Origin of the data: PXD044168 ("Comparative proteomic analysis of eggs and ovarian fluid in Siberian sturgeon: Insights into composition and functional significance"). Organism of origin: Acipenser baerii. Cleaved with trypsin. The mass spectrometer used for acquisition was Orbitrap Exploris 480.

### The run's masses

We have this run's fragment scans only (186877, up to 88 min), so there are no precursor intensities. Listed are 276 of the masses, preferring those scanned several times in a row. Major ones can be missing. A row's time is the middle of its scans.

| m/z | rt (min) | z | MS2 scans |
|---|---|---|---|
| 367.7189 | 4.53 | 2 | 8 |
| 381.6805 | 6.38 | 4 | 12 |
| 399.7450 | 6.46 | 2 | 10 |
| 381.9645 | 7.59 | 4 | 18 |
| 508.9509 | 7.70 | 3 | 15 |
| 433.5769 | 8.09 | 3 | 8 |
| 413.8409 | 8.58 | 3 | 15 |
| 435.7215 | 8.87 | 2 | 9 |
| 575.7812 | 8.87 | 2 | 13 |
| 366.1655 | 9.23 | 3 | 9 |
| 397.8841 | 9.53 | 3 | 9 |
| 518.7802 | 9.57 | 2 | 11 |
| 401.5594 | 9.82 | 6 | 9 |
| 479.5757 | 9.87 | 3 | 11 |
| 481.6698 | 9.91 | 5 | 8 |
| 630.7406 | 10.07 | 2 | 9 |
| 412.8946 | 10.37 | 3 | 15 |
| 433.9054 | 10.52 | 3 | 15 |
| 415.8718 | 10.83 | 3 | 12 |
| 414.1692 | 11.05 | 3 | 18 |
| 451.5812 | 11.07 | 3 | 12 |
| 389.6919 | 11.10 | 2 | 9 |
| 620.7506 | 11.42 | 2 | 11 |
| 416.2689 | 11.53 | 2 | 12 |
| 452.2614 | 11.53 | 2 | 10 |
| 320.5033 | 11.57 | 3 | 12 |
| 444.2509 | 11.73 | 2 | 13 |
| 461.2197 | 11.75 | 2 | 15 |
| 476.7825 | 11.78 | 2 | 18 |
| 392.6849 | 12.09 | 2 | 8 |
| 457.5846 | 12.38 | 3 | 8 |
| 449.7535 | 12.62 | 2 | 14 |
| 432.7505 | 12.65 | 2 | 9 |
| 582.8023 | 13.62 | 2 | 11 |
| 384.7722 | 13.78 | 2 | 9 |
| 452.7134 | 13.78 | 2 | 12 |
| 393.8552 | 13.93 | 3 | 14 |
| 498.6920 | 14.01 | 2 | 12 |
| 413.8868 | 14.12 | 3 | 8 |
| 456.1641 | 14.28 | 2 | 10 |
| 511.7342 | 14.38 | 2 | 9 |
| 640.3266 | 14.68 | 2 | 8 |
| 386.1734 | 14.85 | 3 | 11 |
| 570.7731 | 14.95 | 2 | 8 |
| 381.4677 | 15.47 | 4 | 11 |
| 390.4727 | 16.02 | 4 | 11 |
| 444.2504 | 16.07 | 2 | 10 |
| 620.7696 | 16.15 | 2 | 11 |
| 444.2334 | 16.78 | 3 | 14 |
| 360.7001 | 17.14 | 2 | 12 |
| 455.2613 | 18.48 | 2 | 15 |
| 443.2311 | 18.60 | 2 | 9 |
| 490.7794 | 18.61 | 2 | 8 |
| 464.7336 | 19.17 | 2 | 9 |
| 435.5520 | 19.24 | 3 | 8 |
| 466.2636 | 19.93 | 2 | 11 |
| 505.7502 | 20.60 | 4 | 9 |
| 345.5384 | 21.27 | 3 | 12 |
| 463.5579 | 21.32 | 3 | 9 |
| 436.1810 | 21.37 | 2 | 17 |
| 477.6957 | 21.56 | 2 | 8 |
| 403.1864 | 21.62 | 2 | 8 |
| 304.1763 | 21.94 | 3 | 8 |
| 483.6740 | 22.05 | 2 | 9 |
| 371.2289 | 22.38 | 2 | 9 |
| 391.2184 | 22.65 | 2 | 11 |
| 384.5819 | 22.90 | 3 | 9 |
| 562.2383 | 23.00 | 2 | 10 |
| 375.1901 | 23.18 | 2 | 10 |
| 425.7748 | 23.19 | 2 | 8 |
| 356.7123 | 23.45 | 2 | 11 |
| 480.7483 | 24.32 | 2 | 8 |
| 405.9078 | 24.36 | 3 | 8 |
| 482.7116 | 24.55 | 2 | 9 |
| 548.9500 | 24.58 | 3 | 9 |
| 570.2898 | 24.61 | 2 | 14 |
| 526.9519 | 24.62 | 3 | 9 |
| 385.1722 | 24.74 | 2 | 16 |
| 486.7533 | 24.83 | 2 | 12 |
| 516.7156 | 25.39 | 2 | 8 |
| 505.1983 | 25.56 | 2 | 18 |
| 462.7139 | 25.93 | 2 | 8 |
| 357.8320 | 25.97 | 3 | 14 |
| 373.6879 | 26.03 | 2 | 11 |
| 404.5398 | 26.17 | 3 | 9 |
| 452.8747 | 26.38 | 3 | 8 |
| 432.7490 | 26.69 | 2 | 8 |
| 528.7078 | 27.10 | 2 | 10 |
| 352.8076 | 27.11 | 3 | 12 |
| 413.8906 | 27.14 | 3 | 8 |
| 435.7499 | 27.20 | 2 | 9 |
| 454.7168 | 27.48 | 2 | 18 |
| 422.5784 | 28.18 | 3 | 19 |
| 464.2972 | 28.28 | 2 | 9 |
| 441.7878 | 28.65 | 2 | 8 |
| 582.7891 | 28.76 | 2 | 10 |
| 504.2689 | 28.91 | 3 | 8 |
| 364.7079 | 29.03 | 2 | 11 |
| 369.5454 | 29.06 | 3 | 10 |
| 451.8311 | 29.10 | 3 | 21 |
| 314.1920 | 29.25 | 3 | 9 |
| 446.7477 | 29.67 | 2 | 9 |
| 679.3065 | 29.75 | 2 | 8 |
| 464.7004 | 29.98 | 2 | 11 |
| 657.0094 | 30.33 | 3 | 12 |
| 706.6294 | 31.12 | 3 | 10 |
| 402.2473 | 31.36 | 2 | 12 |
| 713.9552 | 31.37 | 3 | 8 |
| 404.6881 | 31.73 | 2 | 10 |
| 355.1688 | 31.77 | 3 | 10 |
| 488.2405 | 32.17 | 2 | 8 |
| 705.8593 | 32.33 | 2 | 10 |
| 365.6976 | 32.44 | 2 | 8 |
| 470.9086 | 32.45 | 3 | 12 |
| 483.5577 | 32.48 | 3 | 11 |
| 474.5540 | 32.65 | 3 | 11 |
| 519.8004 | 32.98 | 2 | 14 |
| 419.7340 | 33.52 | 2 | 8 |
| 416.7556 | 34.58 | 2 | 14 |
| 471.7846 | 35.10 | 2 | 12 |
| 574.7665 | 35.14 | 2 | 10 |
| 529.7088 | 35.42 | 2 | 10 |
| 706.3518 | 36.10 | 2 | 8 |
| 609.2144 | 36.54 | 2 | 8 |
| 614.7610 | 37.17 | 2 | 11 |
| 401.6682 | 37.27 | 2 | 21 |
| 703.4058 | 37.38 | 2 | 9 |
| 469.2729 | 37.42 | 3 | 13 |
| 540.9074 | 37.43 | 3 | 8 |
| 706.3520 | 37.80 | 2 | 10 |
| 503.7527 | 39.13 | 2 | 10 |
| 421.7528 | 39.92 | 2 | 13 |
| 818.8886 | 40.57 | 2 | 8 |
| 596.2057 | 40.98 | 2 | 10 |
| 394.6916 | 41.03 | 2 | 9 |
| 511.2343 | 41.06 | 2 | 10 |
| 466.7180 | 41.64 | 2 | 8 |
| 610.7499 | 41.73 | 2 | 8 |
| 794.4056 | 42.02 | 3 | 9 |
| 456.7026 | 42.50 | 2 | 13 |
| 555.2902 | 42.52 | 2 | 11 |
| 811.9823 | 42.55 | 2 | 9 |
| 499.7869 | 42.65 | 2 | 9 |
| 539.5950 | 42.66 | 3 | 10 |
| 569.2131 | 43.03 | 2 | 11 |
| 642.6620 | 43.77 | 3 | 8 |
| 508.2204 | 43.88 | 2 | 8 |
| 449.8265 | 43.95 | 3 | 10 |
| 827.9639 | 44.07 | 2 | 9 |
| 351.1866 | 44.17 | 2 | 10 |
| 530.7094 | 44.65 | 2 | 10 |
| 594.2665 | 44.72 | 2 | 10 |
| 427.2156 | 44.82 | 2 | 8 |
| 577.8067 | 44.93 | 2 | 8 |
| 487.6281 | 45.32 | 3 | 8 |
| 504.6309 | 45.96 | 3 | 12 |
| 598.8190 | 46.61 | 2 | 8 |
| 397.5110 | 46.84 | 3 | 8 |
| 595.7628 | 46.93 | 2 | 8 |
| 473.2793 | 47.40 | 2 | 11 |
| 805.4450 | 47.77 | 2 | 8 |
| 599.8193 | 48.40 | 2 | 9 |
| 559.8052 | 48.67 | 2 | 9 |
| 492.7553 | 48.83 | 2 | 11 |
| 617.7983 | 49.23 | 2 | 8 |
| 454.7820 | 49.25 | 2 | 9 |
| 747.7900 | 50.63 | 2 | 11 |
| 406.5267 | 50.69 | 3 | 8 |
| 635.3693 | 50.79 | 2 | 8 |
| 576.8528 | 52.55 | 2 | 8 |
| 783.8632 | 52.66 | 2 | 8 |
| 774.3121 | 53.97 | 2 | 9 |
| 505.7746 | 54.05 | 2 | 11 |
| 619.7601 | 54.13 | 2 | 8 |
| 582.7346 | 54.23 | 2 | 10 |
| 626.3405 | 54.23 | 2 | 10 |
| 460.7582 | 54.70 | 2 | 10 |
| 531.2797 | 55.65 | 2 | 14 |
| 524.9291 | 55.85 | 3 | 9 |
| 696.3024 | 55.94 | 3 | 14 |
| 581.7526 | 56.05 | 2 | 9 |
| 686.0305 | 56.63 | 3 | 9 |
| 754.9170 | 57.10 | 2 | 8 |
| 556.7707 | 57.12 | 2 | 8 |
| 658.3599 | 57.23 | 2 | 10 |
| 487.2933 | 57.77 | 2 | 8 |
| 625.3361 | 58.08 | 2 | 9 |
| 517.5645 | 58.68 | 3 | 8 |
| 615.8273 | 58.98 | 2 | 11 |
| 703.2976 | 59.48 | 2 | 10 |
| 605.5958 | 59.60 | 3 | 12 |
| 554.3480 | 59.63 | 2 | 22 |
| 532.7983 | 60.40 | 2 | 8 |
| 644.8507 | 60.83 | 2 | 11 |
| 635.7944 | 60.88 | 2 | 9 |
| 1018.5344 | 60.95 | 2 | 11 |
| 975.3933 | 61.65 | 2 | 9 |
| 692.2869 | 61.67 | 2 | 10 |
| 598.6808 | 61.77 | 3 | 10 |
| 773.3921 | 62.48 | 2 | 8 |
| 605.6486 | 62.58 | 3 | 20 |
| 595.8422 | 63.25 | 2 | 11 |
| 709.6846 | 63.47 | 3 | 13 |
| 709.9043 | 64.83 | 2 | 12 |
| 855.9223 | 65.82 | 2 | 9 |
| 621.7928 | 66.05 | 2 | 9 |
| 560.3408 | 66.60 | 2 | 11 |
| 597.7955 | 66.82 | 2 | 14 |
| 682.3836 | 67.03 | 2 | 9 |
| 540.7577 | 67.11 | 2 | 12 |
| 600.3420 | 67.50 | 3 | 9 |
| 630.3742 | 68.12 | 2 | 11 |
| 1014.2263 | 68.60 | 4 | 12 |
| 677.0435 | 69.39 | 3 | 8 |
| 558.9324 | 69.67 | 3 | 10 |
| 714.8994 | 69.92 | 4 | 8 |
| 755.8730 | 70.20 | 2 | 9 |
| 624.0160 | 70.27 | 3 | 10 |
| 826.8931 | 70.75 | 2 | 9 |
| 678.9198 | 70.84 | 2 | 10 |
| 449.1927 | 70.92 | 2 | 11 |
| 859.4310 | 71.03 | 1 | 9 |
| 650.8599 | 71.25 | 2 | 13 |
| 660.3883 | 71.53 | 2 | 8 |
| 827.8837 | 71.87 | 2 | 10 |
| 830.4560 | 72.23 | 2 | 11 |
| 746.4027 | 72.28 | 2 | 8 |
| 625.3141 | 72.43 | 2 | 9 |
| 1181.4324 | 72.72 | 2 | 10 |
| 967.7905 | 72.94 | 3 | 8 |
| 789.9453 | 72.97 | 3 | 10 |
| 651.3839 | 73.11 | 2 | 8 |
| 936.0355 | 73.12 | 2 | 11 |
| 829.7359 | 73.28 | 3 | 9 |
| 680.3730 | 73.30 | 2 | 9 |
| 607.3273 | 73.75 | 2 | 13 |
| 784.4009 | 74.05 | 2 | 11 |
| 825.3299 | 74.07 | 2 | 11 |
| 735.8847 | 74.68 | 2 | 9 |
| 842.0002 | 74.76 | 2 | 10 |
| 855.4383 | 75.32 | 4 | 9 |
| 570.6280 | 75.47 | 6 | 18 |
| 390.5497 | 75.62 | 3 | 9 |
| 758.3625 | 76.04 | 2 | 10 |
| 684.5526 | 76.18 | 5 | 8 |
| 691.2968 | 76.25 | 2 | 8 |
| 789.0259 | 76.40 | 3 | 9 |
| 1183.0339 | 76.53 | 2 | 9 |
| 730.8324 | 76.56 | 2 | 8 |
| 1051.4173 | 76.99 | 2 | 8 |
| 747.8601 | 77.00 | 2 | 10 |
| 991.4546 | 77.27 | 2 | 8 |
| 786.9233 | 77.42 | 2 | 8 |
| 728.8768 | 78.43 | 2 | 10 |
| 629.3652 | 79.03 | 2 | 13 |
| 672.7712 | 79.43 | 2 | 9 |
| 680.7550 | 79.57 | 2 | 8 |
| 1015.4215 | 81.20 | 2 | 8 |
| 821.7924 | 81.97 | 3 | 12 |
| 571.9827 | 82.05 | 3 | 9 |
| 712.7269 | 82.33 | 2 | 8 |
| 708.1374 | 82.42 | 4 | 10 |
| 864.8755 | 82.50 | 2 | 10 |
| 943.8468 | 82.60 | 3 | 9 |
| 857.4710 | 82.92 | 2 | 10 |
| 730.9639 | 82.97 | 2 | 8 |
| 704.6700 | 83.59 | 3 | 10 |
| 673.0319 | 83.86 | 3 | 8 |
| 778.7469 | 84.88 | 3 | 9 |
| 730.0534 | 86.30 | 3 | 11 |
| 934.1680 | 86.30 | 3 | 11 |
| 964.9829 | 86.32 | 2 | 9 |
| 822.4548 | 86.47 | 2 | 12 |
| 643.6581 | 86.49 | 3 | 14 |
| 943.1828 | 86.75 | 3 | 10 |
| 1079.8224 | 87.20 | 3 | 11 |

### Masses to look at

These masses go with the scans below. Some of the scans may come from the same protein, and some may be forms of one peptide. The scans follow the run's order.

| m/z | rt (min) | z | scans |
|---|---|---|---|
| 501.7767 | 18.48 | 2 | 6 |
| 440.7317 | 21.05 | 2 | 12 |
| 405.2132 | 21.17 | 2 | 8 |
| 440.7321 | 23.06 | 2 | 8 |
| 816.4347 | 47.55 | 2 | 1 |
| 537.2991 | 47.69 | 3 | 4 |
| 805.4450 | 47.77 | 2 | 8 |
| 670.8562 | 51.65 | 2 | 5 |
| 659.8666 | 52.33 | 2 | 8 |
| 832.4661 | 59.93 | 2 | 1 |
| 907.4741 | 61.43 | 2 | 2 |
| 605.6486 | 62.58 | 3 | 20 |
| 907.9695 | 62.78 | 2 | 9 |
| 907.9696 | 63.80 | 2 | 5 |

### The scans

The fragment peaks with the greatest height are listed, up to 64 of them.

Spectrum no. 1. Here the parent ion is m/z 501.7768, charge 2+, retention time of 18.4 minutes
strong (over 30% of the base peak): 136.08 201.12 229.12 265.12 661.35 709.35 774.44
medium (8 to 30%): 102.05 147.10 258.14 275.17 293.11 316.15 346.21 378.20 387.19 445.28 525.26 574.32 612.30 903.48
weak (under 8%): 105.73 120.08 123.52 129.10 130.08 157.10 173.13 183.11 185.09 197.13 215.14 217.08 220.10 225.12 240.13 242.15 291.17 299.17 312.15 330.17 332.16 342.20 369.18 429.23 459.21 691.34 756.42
Candidate sequences:
1. VEISEVAQK [99%]
Protein: Vitellogenin (E1AW13, Acipenser baerii)
Ions assigned: 774.44 = y7, 201.12 = a2, 229.12 = b2, 661.35 = y6, 346.21 = y3, 903.48 = y8, 445.28 = y4, 275.17 = y2, 102.05 = immonium E, 258.14 = y2-NH3, 316.15 = int SEV, 574.32 = y5, 387.19 = int SEVA, 129.10 = y1-H2O, 217.08 = int SE, 312.15 = int EIS-H2O, 330.17 = int EIS, 756.42 = y7-H2O, 299.17 = int VAQ, 429.23 = b4, 342.20 = b3
Apparently also in the isolation window: YEPSFSGSK/2 at m/z 501.23, with 291.17 = y3, 293.11 = b2, 378.20 = y4, 525.26 = y5, 612.30 = y6, 709.35 = y7

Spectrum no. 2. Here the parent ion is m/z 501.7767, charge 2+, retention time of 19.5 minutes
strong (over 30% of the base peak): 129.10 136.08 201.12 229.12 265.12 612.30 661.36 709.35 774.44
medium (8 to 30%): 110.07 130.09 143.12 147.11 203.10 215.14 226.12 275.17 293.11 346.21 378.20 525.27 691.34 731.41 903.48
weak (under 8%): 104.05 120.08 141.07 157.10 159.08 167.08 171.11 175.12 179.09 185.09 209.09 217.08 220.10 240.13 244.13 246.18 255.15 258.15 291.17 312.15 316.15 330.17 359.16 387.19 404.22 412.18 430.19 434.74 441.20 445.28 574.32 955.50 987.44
The same precursor as scan 1. Recurring here: that scan's b2, y2, y3, y4, y5, y6, y7 and y8.
Candidate sequences:
1. VEISEVAQK [99%]
Protein: Vitellogenin (E1AW13, Acipenser baerii)
Ions assigned: 201.12 = a2, 229.12 = b2, 774.44 = y7, 661.36 = y6, 903.48 = y8, 346.21 = y3, 130.09 = y1-NH3, 275.17 = y2, 445.28 = y4, 574.32 = y5, 258.15 = y2-NH3, 316.15 = int SEV, 312.15 = int EIS-H2O, 387.19 = int SEVA, 330.17 = int EIS
Apparently also in the isolation window: YEPSFSGSK/2 at m/z 501.23, with 291.17 = y3, 293.11 = b2, 378.20 = y4, 525.27 = y5, 612.30 = y6, 709.35 = y7

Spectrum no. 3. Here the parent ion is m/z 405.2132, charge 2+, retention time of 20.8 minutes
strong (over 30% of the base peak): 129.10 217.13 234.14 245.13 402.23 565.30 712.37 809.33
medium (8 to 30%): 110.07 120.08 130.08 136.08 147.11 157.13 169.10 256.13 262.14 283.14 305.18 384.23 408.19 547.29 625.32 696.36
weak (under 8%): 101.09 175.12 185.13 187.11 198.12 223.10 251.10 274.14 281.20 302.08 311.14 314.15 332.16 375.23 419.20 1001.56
Candidate sequences:
1. PFYPASK [99%]
Protein: Vitellogenin (E1AW13, Acipenser baerii)
Ions assigned: 402.23 = y4, 217.13 = a2, 565.30 = y5, 245.13 = b2, 712.37 = y6, 234.14 = y2, 136.08 = immonium Y, 147.11 = y1, 120.08 = immonium F, 547.29 = y5-H2O, 283.14 = int FY-CO, 408.19 = b3, 305.18 = y3, 169.10 = int PA, 384.23 = y4-H2O, 332.16 = int YPA, 311.14 = int FY

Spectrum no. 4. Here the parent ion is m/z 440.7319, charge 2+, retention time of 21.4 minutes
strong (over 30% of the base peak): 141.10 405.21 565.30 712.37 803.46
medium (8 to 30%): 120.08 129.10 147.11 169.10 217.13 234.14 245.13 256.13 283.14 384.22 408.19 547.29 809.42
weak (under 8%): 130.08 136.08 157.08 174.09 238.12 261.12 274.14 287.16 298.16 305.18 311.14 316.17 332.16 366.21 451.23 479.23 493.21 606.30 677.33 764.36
Compared with scan 3, the neutral mass is about 71.04 Da heavier. The peaks in common include that scan's y1, y2, y3, y5 and y6. Shifted by that mass: that scan's b2 to 316.17 (b3 here), b3 to 479.23 (b4 here).
Candidate sequences:
1. APFYPASK [99%]
Protein: Vitellogenin (E1AW13, Acipenser baerii)
Ions assigned: 712.37 = y6, 405.21 = y7++, 565.30 = y5, 141.10 = a2, 217.13 = int PF-CO, 169.10 = b2, 245.13 = int PF, 234.14 = y2, 120.08 = immonium F, 408.19 = int PFY, 809.42 = y7, 547.29 = y5-H2O, 283.14 = int FY-CO, 147.11 = y1, 384.22 = y4-H2O, 256.13 = int PAS, 305.18 = y3, 136.08 = immonium Y, 311.14 = int FY, 316.17 = b3, 479.23 = b4, 332.16 = int YPA, 451.23 = a4, 261.12 = int YP, 238.12 = int PAS-H2O, 298.16 = b3-H2O

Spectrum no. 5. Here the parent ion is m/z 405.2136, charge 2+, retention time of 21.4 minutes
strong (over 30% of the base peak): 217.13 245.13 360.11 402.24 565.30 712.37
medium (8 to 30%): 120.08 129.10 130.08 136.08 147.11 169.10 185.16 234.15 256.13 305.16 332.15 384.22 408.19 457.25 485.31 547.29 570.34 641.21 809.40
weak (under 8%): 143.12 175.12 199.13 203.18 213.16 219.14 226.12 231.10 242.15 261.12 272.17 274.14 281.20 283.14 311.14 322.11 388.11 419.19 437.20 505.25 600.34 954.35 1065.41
The same precursor as scan 3. Recurring here: scan 3's b2, b3, y1, y2, y4, y5 and y6.
Candidate sequences:
1. PFYPASK [99%]
Protein: Vitellogenin (E1AW13, Acipenser baerii)
Ions assigned: 402.24 = y4, 217.13 = a2, 565.30 = y5, 712.37 = y6, 245.13 = b2, 234.15 = y2, 408.19 = b3, 147.11 = y1, 130.08 = y1-NH3, 256.13 = int PAS, 547.29 = y5-H2O, 136.08 = immonium Y, 169.10 = int PA, 384.22 = y4-H2O, 120.08 = immonium F, 261.12 = int YP, 283.14 = int FY-CO, 419.19 = int YPAS, 311.14 = int FY, 505.25 = b4

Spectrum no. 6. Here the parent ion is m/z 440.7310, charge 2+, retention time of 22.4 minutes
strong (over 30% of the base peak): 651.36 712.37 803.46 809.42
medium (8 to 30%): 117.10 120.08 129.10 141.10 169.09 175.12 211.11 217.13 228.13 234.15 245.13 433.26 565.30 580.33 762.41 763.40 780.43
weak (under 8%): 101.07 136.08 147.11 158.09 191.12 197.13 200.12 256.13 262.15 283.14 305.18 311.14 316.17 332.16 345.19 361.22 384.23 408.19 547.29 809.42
Same precursor as scan 4. The peaks in common include scan 4's b3, y1, y2, y3, y5, y6 and y7.
Candidate sequences:
1. APFYPASK [99%]
Protein: Vitellogenin (E1AW13, Acipenser baerii)
Ions assigned: 809.42 = y7, 712.37 = y6, 565.30 = y5, 141.10 = a2, 120.08 = immonium F, 234.15 = y2, 129.10 = y1-H2O, 147.11 = y1, 408.19 = int PFY, 547.29 = y5-H2O, 256.13 = int PAS, 136.08 = immonium Y, 384.23 = y4-H2O, 305.18 = y3, 332.16 = int YPA, 316.17 = b3

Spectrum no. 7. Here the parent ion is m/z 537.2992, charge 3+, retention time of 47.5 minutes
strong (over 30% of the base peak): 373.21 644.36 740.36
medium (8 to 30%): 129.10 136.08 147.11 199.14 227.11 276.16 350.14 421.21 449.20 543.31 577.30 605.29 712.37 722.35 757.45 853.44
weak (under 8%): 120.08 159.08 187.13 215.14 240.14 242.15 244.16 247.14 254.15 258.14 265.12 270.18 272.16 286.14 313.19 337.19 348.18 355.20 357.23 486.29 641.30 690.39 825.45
Candidate sequences:
1. YKYEGVILTGLPEK [99%]
Protein: Vitellogenin (E1AW13, Acipenser baerii)
Ions assigned: 373.21 = y3, 644.36 = y6, 740.36 = b6, 129.10 = y1-H2O, 757.45 = y7, 543.31 = y5, 136.08 = immonium Y, 853.44 = b7, 147.11 = y1, 449.20 = int YEGV, 421.21 = int KYE, 350.14 = int YEG, 722.35 = b6-H2O, 276.16 = y2, 712.37 = a6, 355.20 = y3-H2O, 258.14 = y2-H2O, 641.30 = b5, 486.29 = y4, 825.45 = a7, 272.16 = y5++, 286.14 = int EGV, 159.08 = int TG, 215.14 = int LT, 270.18 = int GVI

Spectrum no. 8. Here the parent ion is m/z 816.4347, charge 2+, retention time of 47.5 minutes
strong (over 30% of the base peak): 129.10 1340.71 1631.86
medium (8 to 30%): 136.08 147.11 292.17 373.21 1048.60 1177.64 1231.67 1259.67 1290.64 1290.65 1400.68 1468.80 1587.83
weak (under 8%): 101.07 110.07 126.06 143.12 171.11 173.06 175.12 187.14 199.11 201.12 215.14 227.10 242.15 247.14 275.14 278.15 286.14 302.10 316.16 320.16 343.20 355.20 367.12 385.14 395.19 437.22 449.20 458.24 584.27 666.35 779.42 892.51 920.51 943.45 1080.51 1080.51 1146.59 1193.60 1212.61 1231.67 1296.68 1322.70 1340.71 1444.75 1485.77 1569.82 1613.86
Candidate sequences: no peptide assigned

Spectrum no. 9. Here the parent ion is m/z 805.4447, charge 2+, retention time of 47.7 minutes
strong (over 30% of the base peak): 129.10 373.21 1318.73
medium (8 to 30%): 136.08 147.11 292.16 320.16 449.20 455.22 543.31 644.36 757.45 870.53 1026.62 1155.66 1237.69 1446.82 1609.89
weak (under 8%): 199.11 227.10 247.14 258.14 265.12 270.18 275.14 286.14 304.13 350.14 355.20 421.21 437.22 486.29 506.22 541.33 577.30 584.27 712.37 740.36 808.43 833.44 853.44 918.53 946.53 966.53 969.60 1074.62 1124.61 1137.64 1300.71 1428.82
Same neutral mass as scan 7, in a different charge state and at about the same time. The peaks in common include scan 7's b6, b7, y3, y4, y5, y6 and y7.
Candidate sequences:
1. YKYEGVILTGLPEK [99%]
Protein: Vitellogenin (E1AW13, Acipenser baerii)
Ions assigned: 129.10 = y1-H2O, 1318.73 = y12, 373.21 = y3, 1026.62 = y10, 1155.66 = y11, 292.16 = b2, 870.53 = y8, 1609.89 = precursor, 757.45 = y7, 644.36 = y6, 455.22 = b3, 1446.82 = y13, 136.08 = immonium Y, 543.31 = y5, 449.20 = int YEGV, 1237.69 = b11, 227.10 = int PE, 275.14 = b2-NH3, 740.36 = b6, 853.44 = b7, 486.29 = y4, 421.21 = int KYE, 1124.61 = b10, 437.22 = b3-H2O, 584.27 = b4, 969.60 = y9, 355.20 = y3-H2O, 350.14 = int YEG, 1137.64 = y11-H2O, 712.37 = a6, 199.11 = int PE-CO, 966.53 = b8, 1428.82 = y13-H2O, 286.14 = int EGV, 1300.71 = y12-H2O, 258.14 = y2-H2O, 270.18 = int GVI

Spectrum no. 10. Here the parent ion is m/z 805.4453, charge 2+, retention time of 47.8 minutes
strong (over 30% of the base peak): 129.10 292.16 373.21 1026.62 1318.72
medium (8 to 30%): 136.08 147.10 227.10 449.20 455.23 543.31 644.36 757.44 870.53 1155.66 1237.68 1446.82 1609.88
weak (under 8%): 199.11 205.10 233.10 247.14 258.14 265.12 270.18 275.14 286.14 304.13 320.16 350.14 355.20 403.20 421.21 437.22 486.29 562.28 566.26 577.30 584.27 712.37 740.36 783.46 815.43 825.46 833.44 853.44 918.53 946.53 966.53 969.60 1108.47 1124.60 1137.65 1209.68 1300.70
The same neutral mass as scan 7, in a different charge state and at about the same time. Shared peaks include scan 7's b6, b7, y3, y4, y5, y6 and y7.
Candidate sequences:
1. YKYEGVILTGLPEK [99%]
Protein: Vitellogenin (E1AW13, Acipenser baerii)
Ions assigned: 129.10 = y1-H2O, 1318.72 = y12, 373.21 = y3, 1026.62 = y10, 292.16 = b2, 1155.66 = y11, 870.53 = y8, 1609.88 = precursor, 757.44 = y7, 1446.82 = y13, 455.23 = b3, 644.36 = y6, 136.08 = immonium Y, 449.20 = int YEGV, 543.31 = y5, 1237.68 = b11, 740.36 = b6, 275.14 = b2-NH3, 969.60 = y9, 1124.60 = b10, 853.44 = b7, 486.29 = y4, 421.21 = int KYE, 584.27 = b4, 355.20 = y3-H2O, 966.53 = b8, 437.22 = b3-H2O, 1137.65 = y11-H2O, 350.14 = int YEG, 403.20 = int KYE-H2O, 712.37 = a6, 1300.70 = y12-H2O, 825.46 = a7, 258.14 = y2-H2O, 1209.68 = a11, 286.14 = int EGV, 566.26 = b4-H2O, 270.18 = int GVI

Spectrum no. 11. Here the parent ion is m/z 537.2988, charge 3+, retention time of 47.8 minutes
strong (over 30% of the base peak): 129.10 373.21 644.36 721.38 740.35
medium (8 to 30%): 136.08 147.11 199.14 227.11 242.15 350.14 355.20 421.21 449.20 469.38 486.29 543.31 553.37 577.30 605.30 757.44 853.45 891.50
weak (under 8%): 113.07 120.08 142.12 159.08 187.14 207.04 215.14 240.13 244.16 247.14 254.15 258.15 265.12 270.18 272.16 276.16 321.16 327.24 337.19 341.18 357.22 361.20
The same neutral mass as scan 9, in a different charge state and at about the same time. Recurring here: scan 9's b6, b7, y3, y4, y5, y6 and y7.
Candidate sequences:
1. YKYEGVILTGLPEK [99%]
Protein: Vitellogenin (E1AW13, Acipenser baerii)
Ions assigned: 373.21 = y3, 644.36 = y6, 740.35 = b6, 129.10 = y1-H2O, 543.31 = y5, 757.44 = y7, 136.08 = immonium Y, 147.11 = y1, 853.45 = b7, 449.20 = int YEGV, 350.14 = int YEG, 421.21 = int KYE, 355.20 = y3-H2O, 486.29 = y4, 276.16 = y2, 258.15 = y2-H2O, 159.08 = int TG, 272.16 = y5++, 187.14 = int LT-CO, 270.18 = int GVI, 215.14 = int LT

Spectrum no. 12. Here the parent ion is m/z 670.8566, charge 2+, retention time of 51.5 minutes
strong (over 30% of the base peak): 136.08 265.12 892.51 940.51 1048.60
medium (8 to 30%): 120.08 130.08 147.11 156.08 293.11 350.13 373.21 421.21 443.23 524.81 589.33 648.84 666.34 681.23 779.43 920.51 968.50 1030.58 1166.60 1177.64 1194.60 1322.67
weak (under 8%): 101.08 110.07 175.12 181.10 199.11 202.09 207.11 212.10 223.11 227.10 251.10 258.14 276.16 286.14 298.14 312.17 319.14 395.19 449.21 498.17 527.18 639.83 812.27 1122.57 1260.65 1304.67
Candidate sequences:
1. YEGVILTGLPEK and a sodium ion in place of a proton (+21.982 Da), position not fixed by the fragments [90%]
Protein: Vitellogenin (E1AW13, Acipenser baerii)
Ions assigned: 136.08 = immonium Y, 1048.60 = y10, 892.51 = y8, 265.12 = a2, 1177.64 = y11, 779.43 = y7, 350.13 = b3, 293.11 = b2, 1194.60 = b11, 1166.60 = a11, 421.21 = a4, 524.81 = y10++, 666.34 = y6, 589.33 = y11++, 130.08 = y1-NH3, 395.19 = y3, 449.21 = b4, 298.14 = y2, 286.14 = int EGV

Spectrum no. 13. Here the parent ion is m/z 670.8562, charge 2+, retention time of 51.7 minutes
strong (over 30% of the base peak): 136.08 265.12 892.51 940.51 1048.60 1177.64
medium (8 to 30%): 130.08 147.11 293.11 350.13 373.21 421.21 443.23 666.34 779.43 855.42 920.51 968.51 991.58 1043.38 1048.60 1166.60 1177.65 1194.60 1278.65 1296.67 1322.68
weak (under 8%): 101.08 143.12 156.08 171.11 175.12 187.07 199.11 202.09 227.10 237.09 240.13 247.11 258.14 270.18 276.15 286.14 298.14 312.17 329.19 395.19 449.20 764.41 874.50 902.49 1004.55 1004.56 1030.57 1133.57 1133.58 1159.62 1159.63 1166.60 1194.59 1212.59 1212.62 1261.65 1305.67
Same neutral mass and time as scan 12, whose b11, y2, y3, y6, y7, y8, y10 and y11 are here too. So this is probably the same peptide, though this scan can't settle it alone.
Candidate sequences: none found

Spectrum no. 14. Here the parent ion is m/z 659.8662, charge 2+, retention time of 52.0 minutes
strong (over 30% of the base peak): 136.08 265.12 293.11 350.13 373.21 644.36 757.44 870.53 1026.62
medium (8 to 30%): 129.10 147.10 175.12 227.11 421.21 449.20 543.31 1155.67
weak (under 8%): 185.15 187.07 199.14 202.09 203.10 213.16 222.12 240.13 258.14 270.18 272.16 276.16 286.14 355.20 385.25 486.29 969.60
Compared with scan 12, this peptide measures about 21.98 Da lighter. The peaks in common include scan 12's b2, b3 and b4. Moved by the same mass: that scan's y2 to 276.16, y3 to 373.21, y6 to 644.36, y7 to 757.44, y8 to 870.53.
Candidate sequences:
1. YEGVILTGLPEK [99%]
Protein: Vitellogenin (E1AW13, Acipenser baerii)
Ions assigned: 373.21 = y3, 136.08 = immonium Y, 265.12 = a2, 870.53 = y8, 1026.62 = y10, 293.11 = b2, 350.13 = b3, 757.44 = y7, 644.36 = y6, 421.21 = a4, 543.31 = y5, 129.10 = y1-H2O, 1155.67 = y11, 449.20 = b4, 385.25 = int ILTG, 486.29 = y4, 286.14 = int EGV, 270.18 = int GVI, 355.20 = y3-H2O, 276.16 = y2, 969.60 = y9, 258.14 = y2-H2O, 272.16 = int LTG, 187.07 = int EG, 213.16 = int VI

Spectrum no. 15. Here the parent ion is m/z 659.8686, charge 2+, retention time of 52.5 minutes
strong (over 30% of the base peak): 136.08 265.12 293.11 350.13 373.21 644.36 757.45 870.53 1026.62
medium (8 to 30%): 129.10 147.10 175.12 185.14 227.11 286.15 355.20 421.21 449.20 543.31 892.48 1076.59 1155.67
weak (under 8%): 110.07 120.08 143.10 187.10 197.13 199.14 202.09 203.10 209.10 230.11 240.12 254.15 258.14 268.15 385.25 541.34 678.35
Same precursor as scan 14 and at about the same time. Recurring here: that scan's b4, y3, y5, y6, y7, y8, y10 and y11.
Candidate sequences:
1. YEGVILTGLPEK [99%]
Protein: Vitellogenin (E1AW13, Acipenser baerii)
Ions assigned: 136.08 = immonium Y, 373.21 = y3, 265.12 = a2, 870.53 = y8, 1026.62 = y10, 350.13 = b3, 293.11 = b2, 757.45 = y7, 644.36 = y6, 421.21 = a4, 543.31 = y5, 1155.67 = y11, 449.20 = b4, 355.20 = y3-H2O, 385.25 = int ILTG, 258.14 = y2-H2O

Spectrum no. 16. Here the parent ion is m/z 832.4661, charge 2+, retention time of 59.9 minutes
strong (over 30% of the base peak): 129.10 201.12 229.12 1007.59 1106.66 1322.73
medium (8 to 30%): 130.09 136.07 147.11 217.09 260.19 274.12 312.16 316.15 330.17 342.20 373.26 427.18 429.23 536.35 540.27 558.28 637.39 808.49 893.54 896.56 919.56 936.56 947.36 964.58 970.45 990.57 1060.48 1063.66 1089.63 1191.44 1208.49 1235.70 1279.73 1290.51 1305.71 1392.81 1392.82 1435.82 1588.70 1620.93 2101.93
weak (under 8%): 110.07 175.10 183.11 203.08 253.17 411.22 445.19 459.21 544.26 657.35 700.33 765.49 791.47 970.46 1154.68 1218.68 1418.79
Compared with scan 1, this peptide measures about 661.38 Da heavier. Recurring here: that scan's b2 and b3. Shifted by that mass: scan 1's y2 to 936.56 (y7 here), y3 to 1007.59 (y8 here), y4 to 1106.66 (y9 here), y5 to 1235.70 (y10 here), y6 to 1322.73 (y11 here).
Candidate sequences:
1. VEISEVAQK[Carbamyl]TYLLK [90%]
Protein: Vitellogenin (E1AW13, Acipenser baerii)
Ions assigned: 229.12 = b2, 1007.59 = y8, 201.12 = a2, 1322.73 = y11, 1106.66 = y9, 637.39 = y5, 990.57 = y8-NH3, 147.11 = y1, 936.56 = y7, 1305.71 = y11-NH3, 536.35 = y4, 808.49 = y6, 1235.70 = y10, 260.19 = y2, 312.16 = int EIS-H2O, 342.20 = b3, 316.15 = int SEV, 1089.63 = y9-NH3, 558.28 = b5, 1435.82 = y12, 130.09 = y1-NH3, 540.27 = b5-H2O, 136.07 = immonium Y, 330.17 = int EIS, 1218.68 = y10-NH3, 411.22 = b4-H2O, 1418.79 = y12-NH3, 657.35 = b6, 791.47 = y6-NH3, 459.21 = int EISE

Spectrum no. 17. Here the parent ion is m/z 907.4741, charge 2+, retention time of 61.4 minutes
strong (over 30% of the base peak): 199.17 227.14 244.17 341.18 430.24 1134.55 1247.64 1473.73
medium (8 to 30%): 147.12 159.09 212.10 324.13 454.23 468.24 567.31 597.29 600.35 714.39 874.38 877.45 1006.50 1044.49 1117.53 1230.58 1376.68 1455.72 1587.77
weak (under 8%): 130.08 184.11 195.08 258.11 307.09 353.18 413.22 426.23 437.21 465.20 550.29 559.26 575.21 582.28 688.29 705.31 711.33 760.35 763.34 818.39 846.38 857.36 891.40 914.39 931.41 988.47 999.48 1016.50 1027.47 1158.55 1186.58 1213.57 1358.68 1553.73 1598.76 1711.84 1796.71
Candidate sequences:
1. ILNPEIQEYNGIWPK [99%]
Protein: Vitellogenin (E1AW13, Acipenser baerii)
Ions assigned: 1473.73 = y12, 244.17 = y2, 1134.55 = y9, 1247.64 = y10, 430.24 = y3, 1006.50 = y8, 877.45 = y7, 600.35 = y5, 1117.53 = y9-NH3, 212.10 = int NP, 714.39 = y6, 1376.68 = y11, 468.24 = int PEIQ, 597.29 = int PEIQE, 1455.72 = y12-H2O, 1587.77 = y13, 567.31 = b5, 454.23 = int LNPE, 159.09 = immonium W, 550.29 = b5-NH3, 760.35 = int PEIQEY, 1358.68 = y11-H2O, 413.22 = y3-NH3, 184.11 = int NP-CO

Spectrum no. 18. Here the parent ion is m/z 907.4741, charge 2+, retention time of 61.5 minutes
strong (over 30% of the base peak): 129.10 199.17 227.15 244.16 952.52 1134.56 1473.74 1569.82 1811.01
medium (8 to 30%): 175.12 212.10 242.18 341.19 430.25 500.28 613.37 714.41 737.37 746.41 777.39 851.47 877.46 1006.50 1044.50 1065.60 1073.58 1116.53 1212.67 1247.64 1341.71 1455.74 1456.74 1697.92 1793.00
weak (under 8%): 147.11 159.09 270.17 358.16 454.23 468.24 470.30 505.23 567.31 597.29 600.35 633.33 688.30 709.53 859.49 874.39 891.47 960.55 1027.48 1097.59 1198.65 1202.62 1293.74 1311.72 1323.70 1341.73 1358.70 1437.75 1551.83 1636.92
Same precursor as scan 17 and at about the same time. The peaks in common include that scan's y2, y3, y5, y7, y8, y9, y10 and y12.
Candidate sequences:
1. ILNPEIQEYNGIWPK [99%]
Protein: Vitellogenin (E1AW13, Acipenser baerii)
Ions assigned: 129.10 = y1-H2O, 1473.74 = y12, 1134.56 = y9, 244.16 = y2, 1247.64 = y10, 737.37 = y12++, 430.25 = y3, 1006.50 = y8, 877.46 = y7, 1455.74 = y12-H2O, 600.35 = y5, 468.24 = int PEIQ, 597.29 = int PEIQE, 147.11 = y1, 159.09 = immonium W, 454.23 = int LNPE, 567.31 = b5

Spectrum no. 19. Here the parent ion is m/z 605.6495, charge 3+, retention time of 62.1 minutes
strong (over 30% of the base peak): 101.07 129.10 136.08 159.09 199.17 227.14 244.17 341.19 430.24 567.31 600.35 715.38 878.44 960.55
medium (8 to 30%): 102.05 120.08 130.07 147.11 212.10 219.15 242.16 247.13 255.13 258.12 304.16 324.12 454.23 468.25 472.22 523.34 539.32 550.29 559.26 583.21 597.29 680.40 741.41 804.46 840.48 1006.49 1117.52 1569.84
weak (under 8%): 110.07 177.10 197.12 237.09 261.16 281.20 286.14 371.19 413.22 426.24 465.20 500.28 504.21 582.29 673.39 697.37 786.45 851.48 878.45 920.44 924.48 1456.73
Relative to scan 17, this peptide measures about 0.99 Da heavier. Shared peaks include scan 17's b5, y2, y3 and y5. Shifted by that mass: that scan's y6 to 715.38, y7 to 878.44.
Candidate sequences:
1. ILNPEIQEYN[Deamidated]GIWPK [90%]
Protein: Vitellogenin (E1AW13, Acipenser baerii)
Ions assigned: 244.17 = y2, 136.08 = immonium Y, 715.38 = y6, 227.14 = y2-NH3, 567.31 = b5, 878.44 = y7, 430.24 = y3, 101.07 = immonium Q, 600.35 = y5, 159.09 = immonium W, 102.05 = immonium E, 147.11 = y1, 212.10 = int NP, 680.40 = b6, 550.29 = b5-NH3, 454.23 = int LNPE, 468.25 = int PEIQ, 597.29 = int PEIQE, 472.22 = int N[Deamidated]GIW, 559.26 = y9-H2O++, 286.14 = int N[Deamidated]GI, 371.19 = int EIQ, 413.22 = y3-NH3

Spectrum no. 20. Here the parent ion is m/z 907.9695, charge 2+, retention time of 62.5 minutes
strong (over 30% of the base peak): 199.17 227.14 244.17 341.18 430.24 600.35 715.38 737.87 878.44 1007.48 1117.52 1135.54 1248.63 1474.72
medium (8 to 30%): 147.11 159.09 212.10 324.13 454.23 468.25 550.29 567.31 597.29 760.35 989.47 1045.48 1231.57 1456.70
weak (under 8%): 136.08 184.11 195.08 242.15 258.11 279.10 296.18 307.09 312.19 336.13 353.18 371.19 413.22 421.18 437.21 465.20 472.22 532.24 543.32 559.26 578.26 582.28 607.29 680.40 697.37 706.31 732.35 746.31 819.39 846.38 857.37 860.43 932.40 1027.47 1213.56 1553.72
Same neutral mass as scan 19, in a different charge state and at about the same time. Recurring here: scan 19's b5, b6, y1, y2, y3, y5, y6 and y7.
Candidate sequences:
1. ILNPEIQEYN[Deamidated]GIWPK [99%]
Protein: Vitellogenin (E1AW13, Acipenser baerii)
Ions assigned: 244.17 = y2, 1135.54 = y9, 1474.72 = y12, 1248.63 = y10, 715.38 = y6, 600.35 = y5, 1007.48 = y8, 878.44 = y7, 737.87 = y12++, 430.24 = y3, 212.10 = int NP, 1456.70 = y12-H2O, 597.29 = int PEIQE, 468.25 = int PEIQ, 159.09 = immonium W, 567.31 = b5, 454.23 = int LNPE, 147.11 = y1, 760.35 = int PEIQEY, 550.29 = b5-NH3, 989.47 = y8-H2O, 242.15 = int IQ, 680.40 = b6, 472.22 = int N[Deamidated]GIW, 371.19 = int EIQ, 353.18 = int EIQ-H2O, 413.22 = y3-NH3, 279.10 = int YN[Deamidated], 136.08 = immonium Y

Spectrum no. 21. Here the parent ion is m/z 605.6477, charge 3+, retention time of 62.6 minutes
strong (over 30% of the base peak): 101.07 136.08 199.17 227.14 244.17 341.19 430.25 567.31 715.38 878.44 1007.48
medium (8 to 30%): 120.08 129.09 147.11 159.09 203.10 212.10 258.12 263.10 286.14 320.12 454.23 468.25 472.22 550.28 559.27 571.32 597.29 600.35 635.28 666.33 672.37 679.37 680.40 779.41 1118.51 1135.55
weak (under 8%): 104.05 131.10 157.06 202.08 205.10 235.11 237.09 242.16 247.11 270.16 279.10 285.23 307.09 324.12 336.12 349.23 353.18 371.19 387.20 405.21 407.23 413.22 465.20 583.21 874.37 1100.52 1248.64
The same neutral mass as scan 20, in a different charge state and at about the same time. The peaks in common include scan 20's y2, y3, y5, y6, y7, y8, y9 and y10.
Candidate sequences:
1. ILNPEIQEYN[Deamidated]GIWPK [98%]
Protein: Vitellogenin (E1AW13, Acipenser baerii)
Ions assigned: 244.17 = y2, 136.08 = immonium Y, 715.38 = y6, 227.14 = y2-NH3, 878.44 = y7, 567.31 = b5, 430.25 = y3, 1007.48 = y8, 159.09 = immonium W, 600.35 = y5, 212.10 = int NP, 147.11 = y1, 454.23 = int LNPE, 680.40 = b6, 1118.51 = y9-NH3, 597.29 = int PEIQE, 550.28 = b5-NH3, 559.27 = y9-H2O++, 1135.55 = y9, 468.25 = int PEIQ, 472.22 = int N[Deamidated]GIW, 286.14 = int N[Deamidated]GI, 1248.64 = y10, 279.10 = int YN[Deamidated], 353.18 = int EIQ-H2O, 371.19 = int EIQ, 413.22 = y3-NH3, 336.12 = int YN[Deamidated]G

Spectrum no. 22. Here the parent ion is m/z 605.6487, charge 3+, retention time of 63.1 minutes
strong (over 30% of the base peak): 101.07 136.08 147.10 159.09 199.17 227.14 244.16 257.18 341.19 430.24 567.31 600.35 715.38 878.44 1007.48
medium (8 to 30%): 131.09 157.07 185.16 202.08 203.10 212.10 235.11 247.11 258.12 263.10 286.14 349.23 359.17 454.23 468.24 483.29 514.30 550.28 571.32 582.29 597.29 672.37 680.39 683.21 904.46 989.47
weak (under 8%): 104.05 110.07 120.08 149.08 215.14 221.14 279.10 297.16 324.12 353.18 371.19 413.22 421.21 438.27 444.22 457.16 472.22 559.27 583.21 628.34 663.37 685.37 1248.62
The same neutral mass as scan 20, at another charge. The peaks in common include scan 20's b6, y2, y3, y5, y6, y7, y8 and y10.
Candidate sequences:
1. ILNPEIQEYN[Deamidated]GIWPK [98%]
Protein: Vitellogenin (E1AW13, Acipenser baerii)
Ions assigned: 244.16 = y2, 715.38 = y6, 136.08 = immonium Y, 227.14 = y2-NH3, 567.31 = b5, 878.44 = y7, 430.24 = y3, 600.35 = y5, 1007.48 = y8, 159.09 = immonium W, 212.10 = int NP, 454.23 = int LNPE, 468.24 = int PEIQ, 680.39 = b6, 597.29 = int PEIQE, 550.28 = b5-NH3, 989.47 = y8-H2O, 559.27 = y9-H2O++, 663.37 = b6-NH3, 438.27 = b4, 1248.62 = y10, 472.22 = int N[Deamidated]GIW, 279.10 = int YN[Deamidated], 371.19 = int EIQ, 413.22 = y3-NH3, 353.18 = int EIQ-H2O

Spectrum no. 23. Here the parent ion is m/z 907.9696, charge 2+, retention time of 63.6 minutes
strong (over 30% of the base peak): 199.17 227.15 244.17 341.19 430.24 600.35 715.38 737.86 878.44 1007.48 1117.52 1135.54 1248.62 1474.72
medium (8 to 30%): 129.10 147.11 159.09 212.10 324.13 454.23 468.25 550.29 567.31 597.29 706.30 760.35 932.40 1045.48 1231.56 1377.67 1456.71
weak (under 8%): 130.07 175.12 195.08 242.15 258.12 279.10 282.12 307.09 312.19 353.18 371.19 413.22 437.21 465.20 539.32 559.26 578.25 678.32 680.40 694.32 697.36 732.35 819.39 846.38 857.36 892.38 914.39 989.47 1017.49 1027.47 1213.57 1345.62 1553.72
The same precursor as scan 20. Recurring here: scan 20's y5, y6, y7, y8, y9, y10, y12 and y12++.
Candidate sequences:
1. ILNPEIQEYN[Deamidated]GIWPK [99%]
Protein: Vitellogenin (E1AW13, Acipenser baerii)
Ions assigned: 1474.72 = y12, 244.17 = y2, 1135.54 = y9, 1248.62 = y10, 600.35 = y5, 737.86 = y12++, 430.24 = y3, 1007.48 = y8, 878.44 = y7, 715.38 = y6, 212.10 = int NP, 1456.71 = y12-H2O, 1377.67 = y11, 597.29 = int PEIQE, 468.25 = int PEIQ, 454.23 = int LNPE, 159.09 = immonium W, 567.31 = b5, 147.11 = y1, 550.29 = b5-NH3, 760.35 = int PEIQEY, 989.47 = y8-H2O, 413.22 = y3-NH3, 242.15 = int IQ, 680.40 = b6, 353.18 = int EIQ-H2O, 539.32 = a5, 371.19 = int EIQ, 279.10 = int YN[Deamidated]

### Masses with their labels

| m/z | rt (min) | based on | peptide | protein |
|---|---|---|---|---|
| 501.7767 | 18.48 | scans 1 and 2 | VEISEVAQK | Vitellogenin (E1AW13) |
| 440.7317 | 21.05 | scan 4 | APFYPASK | Vitellogenin (E1AW13) |
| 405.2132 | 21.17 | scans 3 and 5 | PFYPASK | Vitellogenin (E1AW13) |
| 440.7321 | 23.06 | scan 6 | APFYPASK | Vitellogenin (E1AW13) |
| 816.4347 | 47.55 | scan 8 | unlabelled | - |
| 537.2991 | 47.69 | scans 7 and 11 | YKYEGVILTGLPEK | Vitellogenin (E1AW13) |
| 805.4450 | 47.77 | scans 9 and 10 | YKYEGVILTGLPEK | Vitellogenin (E1AW13) |
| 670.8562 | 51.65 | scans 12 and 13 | YEGVILTGLPEK and a sodium ion in place of a proton (+21.982 Da), position not fixed by the fragments | Vitellogenin (E1AW13) |
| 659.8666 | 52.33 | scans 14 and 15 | YEGVILTGLPEK | Vitellogenin (E1AW13) |
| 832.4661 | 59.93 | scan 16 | VEISEVAQK[Carbamyl]TYLLK | Vitellogenin (E1AW13) |
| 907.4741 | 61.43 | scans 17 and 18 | ILNPEIQEYNGIWPK | Vitellogenin (E1AW13) |
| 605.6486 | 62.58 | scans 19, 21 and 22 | ILNPEIQEYN[Deamidated]GIWPK | Vitellogenin (E1AW13) |
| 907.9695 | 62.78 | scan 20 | ILNPEIQEYN[Deamidated]GIWPK | Vitellogenin (E1AW13) |
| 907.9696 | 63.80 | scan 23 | ILNPEIQEYN[Deamidated]GIWPK | Vitellogenin (E1AW13) |

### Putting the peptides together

- Scans 1, 2, 3, 4, 5, 6, 7, 9, 10, 11, 12, 14, 15, 16, 17, 18, 19, 20, 21, 22 and 23: 7 peptides of Vitellogenin (E1AW13, Acipenser baerii). These scans cover residues 17-30 and 43-79 of its 1669 residues.